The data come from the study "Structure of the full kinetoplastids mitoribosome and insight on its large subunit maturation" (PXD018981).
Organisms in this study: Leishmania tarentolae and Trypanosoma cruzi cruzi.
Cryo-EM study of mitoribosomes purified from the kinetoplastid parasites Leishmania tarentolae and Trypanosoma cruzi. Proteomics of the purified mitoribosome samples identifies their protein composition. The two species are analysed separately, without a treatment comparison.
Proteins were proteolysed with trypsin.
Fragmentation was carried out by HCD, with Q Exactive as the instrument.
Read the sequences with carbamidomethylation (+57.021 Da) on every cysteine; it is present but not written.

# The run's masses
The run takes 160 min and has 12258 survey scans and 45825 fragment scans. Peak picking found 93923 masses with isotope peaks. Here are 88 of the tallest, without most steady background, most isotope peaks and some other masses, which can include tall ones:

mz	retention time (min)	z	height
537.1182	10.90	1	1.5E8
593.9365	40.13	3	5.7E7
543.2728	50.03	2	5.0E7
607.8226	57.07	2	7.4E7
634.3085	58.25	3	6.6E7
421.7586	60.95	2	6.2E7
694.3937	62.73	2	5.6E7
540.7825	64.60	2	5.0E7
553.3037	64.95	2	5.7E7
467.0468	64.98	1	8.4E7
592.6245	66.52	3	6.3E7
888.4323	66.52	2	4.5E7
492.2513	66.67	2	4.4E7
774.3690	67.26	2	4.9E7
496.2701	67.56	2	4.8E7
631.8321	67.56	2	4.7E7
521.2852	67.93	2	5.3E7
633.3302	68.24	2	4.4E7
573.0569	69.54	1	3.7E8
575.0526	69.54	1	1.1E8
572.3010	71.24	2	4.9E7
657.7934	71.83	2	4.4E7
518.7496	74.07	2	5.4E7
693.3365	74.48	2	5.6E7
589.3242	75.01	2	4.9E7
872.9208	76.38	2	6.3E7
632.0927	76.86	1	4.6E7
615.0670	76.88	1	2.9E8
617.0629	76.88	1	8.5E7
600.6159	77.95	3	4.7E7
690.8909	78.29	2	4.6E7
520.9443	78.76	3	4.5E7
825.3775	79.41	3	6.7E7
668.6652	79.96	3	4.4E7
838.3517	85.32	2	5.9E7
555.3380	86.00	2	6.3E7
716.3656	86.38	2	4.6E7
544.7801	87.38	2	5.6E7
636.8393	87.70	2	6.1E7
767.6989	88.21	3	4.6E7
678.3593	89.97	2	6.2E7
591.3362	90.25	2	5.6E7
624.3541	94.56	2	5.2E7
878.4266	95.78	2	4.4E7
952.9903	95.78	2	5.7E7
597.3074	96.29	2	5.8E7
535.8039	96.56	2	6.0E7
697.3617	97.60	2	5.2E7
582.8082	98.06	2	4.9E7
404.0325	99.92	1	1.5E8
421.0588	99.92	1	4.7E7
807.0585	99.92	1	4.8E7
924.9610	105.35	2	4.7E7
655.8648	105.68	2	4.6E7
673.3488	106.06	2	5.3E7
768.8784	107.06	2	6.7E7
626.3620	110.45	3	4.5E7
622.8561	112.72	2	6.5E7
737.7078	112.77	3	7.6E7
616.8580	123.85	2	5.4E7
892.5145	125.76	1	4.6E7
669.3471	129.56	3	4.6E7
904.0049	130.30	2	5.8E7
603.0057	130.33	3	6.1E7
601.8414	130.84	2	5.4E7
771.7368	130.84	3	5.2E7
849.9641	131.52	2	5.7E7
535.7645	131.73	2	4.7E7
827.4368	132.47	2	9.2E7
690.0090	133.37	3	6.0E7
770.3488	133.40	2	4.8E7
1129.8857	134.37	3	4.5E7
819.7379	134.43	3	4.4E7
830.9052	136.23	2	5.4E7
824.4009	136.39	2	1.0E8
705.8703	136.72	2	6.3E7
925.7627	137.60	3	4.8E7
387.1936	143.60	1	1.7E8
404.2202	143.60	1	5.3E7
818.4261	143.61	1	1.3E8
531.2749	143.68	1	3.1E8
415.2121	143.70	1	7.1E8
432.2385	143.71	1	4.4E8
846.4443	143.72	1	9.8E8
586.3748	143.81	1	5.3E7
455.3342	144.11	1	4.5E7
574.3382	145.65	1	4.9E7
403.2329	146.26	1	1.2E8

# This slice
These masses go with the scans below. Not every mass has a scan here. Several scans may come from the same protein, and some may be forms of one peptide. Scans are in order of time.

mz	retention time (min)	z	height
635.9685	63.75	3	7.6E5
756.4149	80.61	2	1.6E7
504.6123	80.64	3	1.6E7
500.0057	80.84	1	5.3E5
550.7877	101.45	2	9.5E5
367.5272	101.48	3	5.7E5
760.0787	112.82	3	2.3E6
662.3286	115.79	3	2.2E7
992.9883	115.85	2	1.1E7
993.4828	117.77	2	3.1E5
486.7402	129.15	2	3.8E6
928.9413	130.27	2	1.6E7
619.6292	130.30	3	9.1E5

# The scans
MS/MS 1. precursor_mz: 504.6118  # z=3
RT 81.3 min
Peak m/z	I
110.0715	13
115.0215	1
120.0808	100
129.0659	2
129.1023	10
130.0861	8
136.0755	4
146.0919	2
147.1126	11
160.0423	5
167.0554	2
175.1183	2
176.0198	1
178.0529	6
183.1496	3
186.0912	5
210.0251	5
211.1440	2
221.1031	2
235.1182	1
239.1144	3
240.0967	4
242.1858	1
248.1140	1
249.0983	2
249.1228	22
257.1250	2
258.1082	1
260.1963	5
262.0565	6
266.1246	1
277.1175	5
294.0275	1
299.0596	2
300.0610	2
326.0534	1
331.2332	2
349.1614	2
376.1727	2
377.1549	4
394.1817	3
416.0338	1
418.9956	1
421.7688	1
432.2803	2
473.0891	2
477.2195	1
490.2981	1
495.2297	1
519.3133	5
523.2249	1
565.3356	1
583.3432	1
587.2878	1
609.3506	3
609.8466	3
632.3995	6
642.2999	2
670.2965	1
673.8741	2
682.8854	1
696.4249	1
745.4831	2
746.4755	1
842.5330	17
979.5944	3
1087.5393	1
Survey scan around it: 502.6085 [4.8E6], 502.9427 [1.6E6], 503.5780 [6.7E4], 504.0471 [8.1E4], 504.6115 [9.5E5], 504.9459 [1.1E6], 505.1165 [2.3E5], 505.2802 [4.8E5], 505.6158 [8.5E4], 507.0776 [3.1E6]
Peptide call: FEQQHPLLSTALK
Confidence: 99%
Peak identities: 147.1126 = y1, 260.1963 = y2, 331.2332 = y3, 432.2803 = y4, 519.3133 = y5, 632.3995 = y6, 745.4831 = y7, 842.5330 = y8, 421.7688 = y8²⁺, 979.5944 = y9, 490.2981 = y9²⁺, 682.8854 = y12²⁺, 277.1175 = b2, 670.2965 = b5, 129.1023 = y1-H2O, 130.0861 = y1-NH3, 242.1858 = y2-H2O, 609.3506 = y11-H2O²⁺, 609.8466 = y11-NH3²⁺, 673.8741 = y12-H2O²⁺, 249.1228 = a2, 642.2999 = a5, 183.1496 = int. PL-CO, 211.1440 = int. PL, 235.1182 = int. HP, 240.0967 = int. EQ-H2O, 257.1250 = int. QQ, 258.1082 = int. EQ, 266.1246 = int. QH, 394.1817 = int. QQH, 523.2249 = int. EQQH, 583.3432 = int. PLLSTA, 110.0715 = Imm-H, 120.0808 = Imm-F

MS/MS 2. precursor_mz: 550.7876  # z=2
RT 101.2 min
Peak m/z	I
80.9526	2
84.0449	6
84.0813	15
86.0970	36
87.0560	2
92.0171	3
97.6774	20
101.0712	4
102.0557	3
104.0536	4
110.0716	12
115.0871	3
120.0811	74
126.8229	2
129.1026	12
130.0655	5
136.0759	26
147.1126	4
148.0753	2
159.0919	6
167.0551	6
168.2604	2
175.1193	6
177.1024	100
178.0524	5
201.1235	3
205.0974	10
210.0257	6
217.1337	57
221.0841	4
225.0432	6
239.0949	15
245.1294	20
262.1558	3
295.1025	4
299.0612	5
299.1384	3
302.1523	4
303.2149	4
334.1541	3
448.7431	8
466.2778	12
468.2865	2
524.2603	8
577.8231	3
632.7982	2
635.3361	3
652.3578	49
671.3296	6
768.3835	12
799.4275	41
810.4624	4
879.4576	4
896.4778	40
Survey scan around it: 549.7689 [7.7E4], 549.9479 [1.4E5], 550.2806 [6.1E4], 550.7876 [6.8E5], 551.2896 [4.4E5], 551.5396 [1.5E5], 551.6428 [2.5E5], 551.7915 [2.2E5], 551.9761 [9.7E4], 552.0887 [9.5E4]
Peptide call: GFPFWYRK
Confidence: 99%
Peak identities: 147.1126 = y1, 303.2149 = y2, 466.2778 = y3, 652.3578 = y4, 799.4275 = y5, 896.4778 = y6, 448.7431 = y6²⁺, 205.0974 = b2, 302.1523 = b3, 129.1026 = y1-H2O, 635.3361 = y4-NH3, 879.4576 = y6-NH3, 177.1024 = a2, 217.1337 = int. FP-CO, 245.1294 = int. FP, 334.1541 = int. FW, 84.0813 = Imm-K-NH3, 120.0811 = Imm-F, 136.0759 = Imm-Y, 159.0919 = Imm-W

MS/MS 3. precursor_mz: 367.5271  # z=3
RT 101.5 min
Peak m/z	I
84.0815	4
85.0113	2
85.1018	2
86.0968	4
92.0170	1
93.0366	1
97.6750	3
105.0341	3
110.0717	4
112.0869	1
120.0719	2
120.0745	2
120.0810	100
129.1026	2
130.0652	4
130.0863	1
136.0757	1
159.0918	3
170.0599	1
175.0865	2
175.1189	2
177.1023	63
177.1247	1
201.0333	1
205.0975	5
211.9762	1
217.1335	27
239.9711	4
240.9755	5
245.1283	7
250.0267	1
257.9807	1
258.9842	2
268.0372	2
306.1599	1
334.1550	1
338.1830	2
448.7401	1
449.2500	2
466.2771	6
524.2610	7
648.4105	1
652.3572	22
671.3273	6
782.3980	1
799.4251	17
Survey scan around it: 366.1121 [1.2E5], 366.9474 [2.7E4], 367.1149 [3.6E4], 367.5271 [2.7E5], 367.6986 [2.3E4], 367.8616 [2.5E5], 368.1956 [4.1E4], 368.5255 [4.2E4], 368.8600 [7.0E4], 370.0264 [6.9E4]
Same neutral mass as scan 2, in a different charge state and at about the same time. Recurring here: scan 2's b2, y3, y4, y5 and y6²⁺.
Peptide call: GFPFWYRK
Confidence: 98%
Peak identities: 466.2771 = y3, 652.3572 = y4, 799.4251 = y5, 448.7401 = y6²⁺, 205.0975 = b2, 129.1026 = y1-H2O, 130.0863 = y1-NH3, 449.2500 = y3-NH3, 782.3980 = y5-NH3, 177.1023 = a2, 217.1335 = int. FP-CO, 245.1283 = int. FP, 306.1599 = int. FW-CO, 334.1550 = int. FW, 84.0815 = Imm-K-NH3, 112.0869 = Imm-R-NH3, 120.0810 = Imm-F, 136.0757 = Imm-Y, 159.0918 = Imm-W

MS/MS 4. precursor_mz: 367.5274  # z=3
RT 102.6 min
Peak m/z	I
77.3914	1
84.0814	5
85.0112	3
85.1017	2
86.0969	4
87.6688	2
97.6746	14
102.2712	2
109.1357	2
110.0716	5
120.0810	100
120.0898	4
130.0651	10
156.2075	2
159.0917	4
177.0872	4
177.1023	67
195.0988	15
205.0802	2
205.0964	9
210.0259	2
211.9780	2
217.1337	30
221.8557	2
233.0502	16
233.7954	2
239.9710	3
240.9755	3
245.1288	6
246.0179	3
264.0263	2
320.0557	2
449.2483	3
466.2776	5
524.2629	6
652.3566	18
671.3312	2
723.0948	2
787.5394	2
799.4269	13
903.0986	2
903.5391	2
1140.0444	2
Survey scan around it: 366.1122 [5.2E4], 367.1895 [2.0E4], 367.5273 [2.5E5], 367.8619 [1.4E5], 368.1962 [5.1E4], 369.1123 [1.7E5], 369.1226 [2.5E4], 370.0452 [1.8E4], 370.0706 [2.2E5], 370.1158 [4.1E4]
Same neutral mass as scan 2, in a different charge state. Recurring here: scan 2's b2, y3, y4 and y5.
Peptide call: GFPFWYRK
Confidence: 95%
Peak identities: 466.2776 = y3, 652.3566 = y4, 799.4269 = y5, 205.0964 = b2, 449.2483 = y3-NH3, 177.1023 = a2, 217.1337 = int. FP-CO, 245.1288 = int. FP, 84.0814 = Imm-K-NH3, 120.0810 = Imm-F, 159.0917 = Imm-W

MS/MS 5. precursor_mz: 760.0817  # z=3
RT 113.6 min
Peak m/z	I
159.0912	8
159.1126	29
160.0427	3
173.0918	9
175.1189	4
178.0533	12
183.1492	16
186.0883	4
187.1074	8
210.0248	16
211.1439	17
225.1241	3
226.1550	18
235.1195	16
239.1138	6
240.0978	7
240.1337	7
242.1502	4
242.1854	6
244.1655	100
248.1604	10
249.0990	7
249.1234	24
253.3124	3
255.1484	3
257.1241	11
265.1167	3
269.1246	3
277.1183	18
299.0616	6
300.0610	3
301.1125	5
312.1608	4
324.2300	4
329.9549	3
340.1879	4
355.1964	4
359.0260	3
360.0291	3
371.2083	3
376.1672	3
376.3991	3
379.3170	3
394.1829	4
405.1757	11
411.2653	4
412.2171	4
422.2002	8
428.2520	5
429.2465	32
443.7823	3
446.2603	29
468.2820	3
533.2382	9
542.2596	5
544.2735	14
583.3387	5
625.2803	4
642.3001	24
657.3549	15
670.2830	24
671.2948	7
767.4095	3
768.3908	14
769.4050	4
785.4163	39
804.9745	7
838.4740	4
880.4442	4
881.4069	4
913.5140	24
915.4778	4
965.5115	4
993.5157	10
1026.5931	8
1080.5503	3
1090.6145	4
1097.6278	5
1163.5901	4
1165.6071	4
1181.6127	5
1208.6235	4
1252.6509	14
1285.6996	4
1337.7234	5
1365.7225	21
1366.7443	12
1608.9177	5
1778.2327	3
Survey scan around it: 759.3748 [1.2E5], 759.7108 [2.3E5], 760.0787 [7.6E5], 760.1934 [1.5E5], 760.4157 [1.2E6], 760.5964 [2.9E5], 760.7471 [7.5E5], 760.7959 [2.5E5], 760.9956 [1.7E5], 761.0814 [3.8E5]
Compared with scan 1, this peptide measures about 766.41 Da heavier. Recurring here: that scan's b2 and b5. Shifted by that mass: scan 1's y1 to 913.5140 (y8 here), y2 to 1026.5931 (y9 here), y3 to 1097.6278 (y10 here), y5 to 1285.6996 (y12 here), y8 to 1608.9177 (y15 here).
Peptide call: FEQQHPLLSTALKQLDGQPK
Confidence: 99%
Peak identities: 244.1655 = y2, 429.2465 = y4, 544.2735 = y5, 657.3549 = y6, 785.4163 = y7, 913.5140 = y8, 1026.5931 = y9, 1097.6278 = y10, 1285.6996 = y12, 1608.9177 = y15, 804.9745 = y15²⁺, 277.1183 = b2, 405.1757 = b3, 533.2382 = b4, 670.2830 = b5, 880.4442 = b7, 993.5157 = b8, 1080.5503 = b9, 1181.6127 = b10, 1252.6509 = b11, 1365.7225 = b12, 226.1550 = y2-H2O, 355.1964 = y3-NH3, 412.2171 = y4-NH3, 767.4095 = y7-H2O, 768.3908 = y7-NH3, 1163.5901 = b10-H2O, 249.1234 = a2, 642.3001 = a5, 1337.7234 = a12, 173.0918 = int. TA, 183.1492 = int. PL-CO, 186.0883 = int. GQ, 211.1439 = int. PL, 235.1195 = int. HP, 242.1502 = int. QL, 242.1854 = int. LK, 257.1241 = int. QQ, 301.1125 = int. DGQ, 324.2300 = int. PLL, 394.1829 = int. QQH

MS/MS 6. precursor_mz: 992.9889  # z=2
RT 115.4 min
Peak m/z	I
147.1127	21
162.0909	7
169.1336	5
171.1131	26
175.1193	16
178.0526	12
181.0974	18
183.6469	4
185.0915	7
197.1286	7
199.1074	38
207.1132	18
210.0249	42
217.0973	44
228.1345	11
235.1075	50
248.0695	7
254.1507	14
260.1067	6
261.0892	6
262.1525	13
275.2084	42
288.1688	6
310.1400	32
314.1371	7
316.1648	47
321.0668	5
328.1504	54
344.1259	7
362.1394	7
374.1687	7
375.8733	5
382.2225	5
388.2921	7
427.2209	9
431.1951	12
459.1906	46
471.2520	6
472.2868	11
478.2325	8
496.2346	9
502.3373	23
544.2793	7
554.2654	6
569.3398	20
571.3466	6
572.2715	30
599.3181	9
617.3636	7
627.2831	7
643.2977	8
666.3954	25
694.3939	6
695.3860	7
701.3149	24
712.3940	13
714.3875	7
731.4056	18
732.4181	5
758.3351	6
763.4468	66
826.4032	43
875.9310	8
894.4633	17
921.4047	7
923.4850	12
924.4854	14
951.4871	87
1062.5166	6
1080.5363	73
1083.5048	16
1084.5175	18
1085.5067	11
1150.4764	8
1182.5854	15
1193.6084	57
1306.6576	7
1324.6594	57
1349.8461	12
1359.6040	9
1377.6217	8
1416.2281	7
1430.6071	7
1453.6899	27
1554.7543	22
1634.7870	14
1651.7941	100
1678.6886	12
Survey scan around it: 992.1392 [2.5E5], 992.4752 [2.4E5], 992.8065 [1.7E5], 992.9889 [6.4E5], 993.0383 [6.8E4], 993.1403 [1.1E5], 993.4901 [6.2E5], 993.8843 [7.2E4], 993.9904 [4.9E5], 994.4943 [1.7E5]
Peptide call: FSVPTEMLEGYNDNIKK
Confidence: 99%
Peak identities: 147.1127 = y1, 275.2084 = y2, 388.2921 = y3, 502.3373 = y4, 617.3636 = y5, 731.4056 = y6, 894.4633 = y7, 951.4871 = y8, 1080.5363 = y9, 1193.6084 = y10, 1324.6594 = y11, 1453.6899 = y12, 1554.7543 = y13, 1651.7941 = y14, 826.4032 = y14²⁺, 875.9310 = y15²⁺, 235.1075 = b2, 714.3875 = y6-NH3, 1062.5166 = y9-H2O, 1306.6576 = y11-H2O, 1634.7870 = y14-NH3, 217.0973 = b2-H2O, 316.1648 = b3-H2O, 643.2977 = b6-H2O, 207.1132 = a2, 169.1336 = int. VP-CO, 171.1131 = int. PT-CO, 181.0974 = int. PT-H2O, 197.1286 = int. VP, 199.1074 = int. PT, 228.1345 = int. NI, 261.0892 = int. EM, 310.1400 = int. PTE-H2O, 328.1504 = int. PTE, 344.1259 = int. TEM-H2O, 362.1394 = int. TEM, 427.2209 = int. VPTE, 431.1951 = int. MLEG, 459.1906 = int. PTEM, 572.2715 = int. PTEML, 701.3149 = int. PTEMLE

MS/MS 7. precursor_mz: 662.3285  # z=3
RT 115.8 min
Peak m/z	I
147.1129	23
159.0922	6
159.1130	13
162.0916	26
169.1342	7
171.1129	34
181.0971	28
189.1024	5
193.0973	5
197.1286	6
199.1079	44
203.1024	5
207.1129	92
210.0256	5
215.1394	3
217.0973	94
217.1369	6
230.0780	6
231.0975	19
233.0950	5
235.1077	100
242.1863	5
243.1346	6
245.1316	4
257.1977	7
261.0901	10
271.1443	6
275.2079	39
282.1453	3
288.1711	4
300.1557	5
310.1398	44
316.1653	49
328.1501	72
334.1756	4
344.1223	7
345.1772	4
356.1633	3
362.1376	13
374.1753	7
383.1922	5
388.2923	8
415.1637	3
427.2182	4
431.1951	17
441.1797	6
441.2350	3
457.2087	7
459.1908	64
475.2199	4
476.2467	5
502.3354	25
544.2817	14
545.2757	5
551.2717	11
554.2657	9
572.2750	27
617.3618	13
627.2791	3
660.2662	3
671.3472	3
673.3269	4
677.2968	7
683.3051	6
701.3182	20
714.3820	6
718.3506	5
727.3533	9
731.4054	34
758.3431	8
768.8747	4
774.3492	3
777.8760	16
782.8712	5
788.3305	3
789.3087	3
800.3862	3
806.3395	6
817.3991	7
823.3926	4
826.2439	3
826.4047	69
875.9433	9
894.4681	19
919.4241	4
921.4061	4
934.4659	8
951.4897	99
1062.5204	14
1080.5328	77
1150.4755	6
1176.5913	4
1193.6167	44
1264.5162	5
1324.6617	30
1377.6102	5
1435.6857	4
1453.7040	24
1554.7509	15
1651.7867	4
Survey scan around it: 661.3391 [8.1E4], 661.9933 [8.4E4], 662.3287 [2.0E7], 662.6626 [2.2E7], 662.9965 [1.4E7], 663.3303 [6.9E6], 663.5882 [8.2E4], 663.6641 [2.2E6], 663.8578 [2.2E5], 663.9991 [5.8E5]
Same neutral mass as scan 6, in a different charge state and at about the same time. Recurring here: scan 6's y9, y10, y11, y12, y13, y14, y14²⁺ and y15²⁺.
Peptide call: FSVPTEMLEGYNDNIKK
Confidence: 99%
Peak identities: 147.1129 = y1, 275.2079 = y2, 388.2923 = y3, 502.3354 = y4, 617.3618 = y5, 731.4054 = y6, 894.4681 = y7, 951.4897 = y8, 476.2467 = y8²⁺, 1080.5328 = y9, 1193.6167 = y10, 1324.6617 = y11, 1453.7040 = y12, 727.3533 = y12²⁺, 1554.7509 = y13, 777.8760 = y13²⁺, 1651.7867 = y14, 826.4047 = y14²⁺, 551.2717 = y14³⁺, 875.9433 = y15²⁺, 235.1077 = b2, 334.1756 = b3, 257.1977 = y2-H2O, 714.3820 = y6-NH3, 934.4659 = y8-NH3, 1062.5204 = y9-H2O, 1176.5913 = y10-NH3, 1435.6857 = y12-H2O, 718.3506 = y12-H2O²⁺, 768.8747 = y13-H2O²⁺, 817.3991 = y14-H2O²⁺, 217.0973 = b2-H2O, 316.1653 = b3-H2O, 774.3492 = b7-H2O, 207.1129 = a2, 169.1342 = int. VP-CO, 171.1129 = int. PT-CO, 181.0971 = int. PT-H2O, 197.1286 = int. VP, 199.1079 = int. PT, 203.1024 = int. TE-CO, 215.1394 = int. LE-CO, 217.1369 = int. ML-CO, 230.0780 = int. ND, 231.0975 = int. TE, 233.0950 = int. EM-CO, 242.1863 = int. IK, 243.1346 = int. LE, 245.1316 = int. ML, 261.0901 = int. EM, 282.1453 = int. LEG-H2O, 300.1557 = int. LEG, 310.1398 = int. PTE-H2O, 328.1501 = int. PTE, 344.1223 = int. NDN, 356.1633 = int. EML-H2O, 362.1376 = int. TEM, 374.1753 = int. EML, 427.2182 = int. VPTE, 431.1951 = int. MLEG, 459.1908 = int. PTEM, 475.2199 = int. TEML, 572.2750 = int. PTEML, 701.3182 = int. PTEMLE

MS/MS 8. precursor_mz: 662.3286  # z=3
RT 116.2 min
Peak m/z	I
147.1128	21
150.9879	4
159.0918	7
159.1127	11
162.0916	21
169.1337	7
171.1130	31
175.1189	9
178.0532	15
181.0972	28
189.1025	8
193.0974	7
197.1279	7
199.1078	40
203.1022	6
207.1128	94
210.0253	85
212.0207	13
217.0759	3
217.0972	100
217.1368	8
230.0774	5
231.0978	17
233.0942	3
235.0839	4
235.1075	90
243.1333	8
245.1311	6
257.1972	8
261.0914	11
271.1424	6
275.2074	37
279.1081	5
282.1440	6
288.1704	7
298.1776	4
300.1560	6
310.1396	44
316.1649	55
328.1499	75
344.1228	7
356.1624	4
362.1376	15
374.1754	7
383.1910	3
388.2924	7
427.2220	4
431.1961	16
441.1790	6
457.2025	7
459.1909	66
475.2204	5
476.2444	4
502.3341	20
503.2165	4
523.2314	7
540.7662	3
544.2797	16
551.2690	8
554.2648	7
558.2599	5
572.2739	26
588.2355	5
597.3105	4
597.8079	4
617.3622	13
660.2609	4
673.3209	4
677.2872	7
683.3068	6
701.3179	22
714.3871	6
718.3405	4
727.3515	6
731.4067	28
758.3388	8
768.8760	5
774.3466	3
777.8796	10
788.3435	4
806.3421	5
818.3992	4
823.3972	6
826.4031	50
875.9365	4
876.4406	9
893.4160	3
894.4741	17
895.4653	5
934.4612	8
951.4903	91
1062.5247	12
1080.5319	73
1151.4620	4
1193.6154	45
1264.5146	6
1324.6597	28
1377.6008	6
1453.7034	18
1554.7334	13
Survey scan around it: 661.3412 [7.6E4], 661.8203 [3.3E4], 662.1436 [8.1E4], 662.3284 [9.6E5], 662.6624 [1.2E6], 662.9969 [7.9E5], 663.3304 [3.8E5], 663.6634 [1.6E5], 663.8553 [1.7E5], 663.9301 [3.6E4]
The same precursor as scan 7 and at about the same time. Recurring here: scan 7's y11, y12, y12²⁺, y13, y13²⁺, y14²⁺, y14³⁺ and y15²⁺.
Peptide call: FSVPTEMLEGYNDNIKK
Confidence: 99%
Peak identities: 147.1128 = y1, 275.2074 = y2, 388.2924 = y3, 502.3341 = y4, 617.3622 = y5, 731.4067 = y6, 894.4741 = y7, 951.4903 = y8, 476.2444 = y8²⁺, 1080.5319 = y9, 540.7662 = y9²⁺, 1193.6154 = y10, 597.3105 = y10²⁺, 1324.6597 = y11, 1453.7034 = y12, 727.3515 = y12²⁺, 1554.7334 = y13, 777.8796 = y13²⁺, 826.4031 = y14²⁺, 551.2690 = y14³⁺, 875.9365 = y15²⁺, 235.1075 = b2, 257.1972 = y2-H2O, 934.4612 = y8-NH3, 1062.5247 = y9-H2O, 718.3405 = y12-H2O²⁺, 768.8760 = y13-H2O²⁺, 217.0972 = b2-H2O, 316.1649 = b3-H2O, 774.3466 = b7-H2O, 207.1128 = a2, 169.1337 = int. VP-CO, 171.1130 = int. PT-CO, 181.0972 = int. PT-H2O, 197.1279 = int. VP, 199.1078 = int. PT, 203.1022 = int. TE-CO, 217.1368 = int. ML-CO, 230.0774 = int. ND, 231.0978 = int. TE, 233.0942 = int. EM-CO, 243.1333 = int. LE, 245.1311 = int. ML, 261.0914 = int. EM, 282.1440 = int. LEG-H2O, 298.1776 = int. VPT, 300.1560 = int. LEG, 310.1396 = int. PTE-H2O, 328.1499 = int. PTE, 344.1228 = int. NDN, 356.1624 = int. EML-H2O, 362.1376 = int. TEM, 374.1754 = int. EML, 427.2220 = int. VPTE, 431.1961 = int. MLEG, 457.2025 = int. NDNI, 459.1909 = int. PTEM, 475.2204 = int. TEML, 503.2165 = int. EMLE, 572.2739 = int. PTEML, 701.3179 = int. PTEMLE, 597.8079 = y10²⁺+i

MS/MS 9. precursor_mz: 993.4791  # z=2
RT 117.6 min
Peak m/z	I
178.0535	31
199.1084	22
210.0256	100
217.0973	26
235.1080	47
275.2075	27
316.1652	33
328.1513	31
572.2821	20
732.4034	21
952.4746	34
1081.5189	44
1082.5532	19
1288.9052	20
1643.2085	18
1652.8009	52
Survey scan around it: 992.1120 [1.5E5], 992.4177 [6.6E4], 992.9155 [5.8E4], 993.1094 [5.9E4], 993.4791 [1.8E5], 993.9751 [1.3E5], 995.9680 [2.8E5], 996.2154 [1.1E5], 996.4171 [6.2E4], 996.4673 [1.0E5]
Peptide call: FSVPTEMLEGYN[Deamidated]DNIKK
Confidence: 45%
Could also be: FSVPTEMLEGYNDN[Deamidated]IKK - 40%; something else - 15%
Same sequence; the site is what is uncertain.
Peak identities for the leading candidate: 275.2075 = y2, 952.4746 = y8, 1081.5189 = y9, 235.1080 = b2, 217.0973 = b2-H2O, 316.1652 = b3-H2O, 199.1084 = int. PT, 328.1513 = int. PTE

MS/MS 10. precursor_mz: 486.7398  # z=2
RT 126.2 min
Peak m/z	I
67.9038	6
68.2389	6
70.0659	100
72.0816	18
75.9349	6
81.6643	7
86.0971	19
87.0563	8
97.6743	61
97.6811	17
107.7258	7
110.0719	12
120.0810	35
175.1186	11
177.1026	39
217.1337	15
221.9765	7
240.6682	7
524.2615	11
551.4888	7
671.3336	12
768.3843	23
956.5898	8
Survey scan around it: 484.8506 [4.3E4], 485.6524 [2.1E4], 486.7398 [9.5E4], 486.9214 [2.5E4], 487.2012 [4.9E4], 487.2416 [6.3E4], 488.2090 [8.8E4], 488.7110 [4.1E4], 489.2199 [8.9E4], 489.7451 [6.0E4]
Relative to scan 2, this peptide measures about 128.10 Da lighter. Moved by the same mass: scan 2's y2 to 175.1186 (y1 here), y4 to 524.2615 (y3 here), y5 to 671.3336 (y4 here), y6 to 768.3843 (y5 here).
Peptide call: GFPFWYR
Confidence: 99%
Peak identities: 175.1186 = y1, 524.2615 = y3, 671.3336 = y4, 768.3843 = y5, 177.1026 = a2, 70.0659 = Imm-P, 120.0810 = Imm-F

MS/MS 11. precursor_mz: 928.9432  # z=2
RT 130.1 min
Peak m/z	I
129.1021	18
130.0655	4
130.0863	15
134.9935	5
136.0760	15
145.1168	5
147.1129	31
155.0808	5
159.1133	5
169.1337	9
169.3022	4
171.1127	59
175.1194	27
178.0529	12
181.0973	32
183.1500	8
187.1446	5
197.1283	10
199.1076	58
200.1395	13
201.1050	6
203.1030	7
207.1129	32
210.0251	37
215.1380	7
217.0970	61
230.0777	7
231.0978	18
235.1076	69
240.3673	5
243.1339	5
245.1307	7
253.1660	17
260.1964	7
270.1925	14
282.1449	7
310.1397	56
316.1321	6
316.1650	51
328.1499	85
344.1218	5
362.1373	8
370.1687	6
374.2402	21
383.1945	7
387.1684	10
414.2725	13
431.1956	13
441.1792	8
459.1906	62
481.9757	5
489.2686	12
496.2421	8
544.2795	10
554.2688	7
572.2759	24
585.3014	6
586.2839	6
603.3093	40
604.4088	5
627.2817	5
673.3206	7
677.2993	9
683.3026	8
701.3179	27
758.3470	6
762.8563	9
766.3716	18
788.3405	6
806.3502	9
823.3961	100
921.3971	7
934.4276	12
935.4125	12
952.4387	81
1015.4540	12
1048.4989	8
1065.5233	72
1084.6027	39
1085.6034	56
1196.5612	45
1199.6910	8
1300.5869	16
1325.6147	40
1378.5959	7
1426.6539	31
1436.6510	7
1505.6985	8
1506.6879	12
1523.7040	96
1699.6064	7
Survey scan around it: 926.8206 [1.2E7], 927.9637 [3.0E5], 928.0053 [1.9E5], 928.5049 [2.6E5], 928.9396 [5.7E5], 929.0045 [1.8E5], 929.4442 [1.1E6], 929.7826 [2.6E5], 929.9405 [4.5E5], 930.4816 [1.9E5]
Compared with scan 6, the neutral mass is about 128.09 Da lighter. Recurring here: that scan's b2 and y1. Shifted by that mass: that scan's y3 to 260.1964 (y2 here), y4 to 374.2402 (y3 here), y5 to 489.2686 (y4 here), y6 to 603.3093 (y5 here), y7 to 766.3716 (y6 here).
Peptide call: FSVPTEMLEGYNDNIK
Confidence: 99%
Peak identities: 147.1129 = y1, 260.1964 = y2, 374.2402 = y3, 489.2686 = y4, 603.3093 = y5, 766.3716 = y6, 823.3961 = y7, 952.4387 = y8, 1065.5233 = y9, 1196.5612 = y10, 1325.6147 = y11, 1426.6539 = y12, 1523.7040 = y13, 235.1076 = b2, 129.1021 = y1-H2O, 130.0863 = y1-NH3, 585.3014 = y5-H2O, 586.2839 = y5-NH3, 934.4276 = y8-H2O, 935.4125 = y8-NH3, 1048.4989 = y9-NH3, 1505.6985 = y13-H2O, 1506.6879 = y13-NH3, 217.0970 = b2-H2O, 316.1650 = b3-H2O, 207.1129 = a2, 169.1337 = int. VP-CO, 171.1127 = int. PT-CO, 181.0973 = int. PT-H2O, 197.1283 = int. VP, 199.1076 = int. PT, 203.1030 = int. TE-CO, 215.1380 = int. LE-CO, 230.0777 = int. ND, 231.0978 = int. TE, 243.1339 = int. LE, 245.1307 = int. ML, 310.1397 = int. PTE-H2O, 328.1499 = int. PTE, 344.1218 = int. NDN, 362.1373 = int. TEM, 431.1956 = int. MLEG, 459.1906 = int. PTEM, 572.2759 = int. PTEML, 701.3179 = int. PTEMLE, 136.0760 = Imm-Y

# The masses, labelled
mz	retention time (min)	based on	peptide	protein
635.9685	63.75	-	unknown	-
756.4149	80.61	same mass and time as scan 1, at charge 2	FEQQHPLLSTALK	Uncharacterized protein (A0A640KEI6)
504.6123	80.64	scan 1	FEQQHPLLSTALK	Uncharacterized protein (A0A640KEI6)
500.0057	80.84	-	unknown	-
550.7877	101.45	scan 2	GFPFWYRK	Uncharacterized protein (A0A640KEI6)
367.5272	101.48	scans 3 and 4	GFPFWYRK	Uncharacterized protein (A0A640KEI6)
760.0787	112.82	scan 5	FEQQHPLLSTALKQLDGQPK	Uncharacterized protein (A0A640KEI6)
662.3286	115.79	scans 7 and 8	FSVPTEMLEGYNDNIKK	Uncharacterized protein (A0A640KEI6)
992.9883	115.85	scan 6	FSVPTEMLEGYNDNIKK	Uncharacterized protein (A0A640KEI6)
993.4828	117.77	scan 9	FSVPTEMLEGYN[Deamidated]DNIKK (site uncertain)	Uncharacterized protein (A0A640KEI6)
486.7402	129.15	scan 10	GFPFWYR	Uncharacterized protein (A0A640KEI6)
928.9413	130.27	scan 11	FSVPTEMLEGYNDNIK	Uncharacterized protein (A0A640KEI6)
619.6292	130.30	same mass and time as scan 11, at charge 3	FSVPTEMLEGYNDNIK	Uncharacterized protein (A0A640KEI6)

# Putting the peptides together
- Scans 1, 2, 3, 4, 5, 6, 7, 8, 9, 10 and 11: 6 peptides of Uncharacterized protein (LtaPh_2005600, A0A640KEI6). These scans cover residues 132-159 and 171-187 of its 429 residues.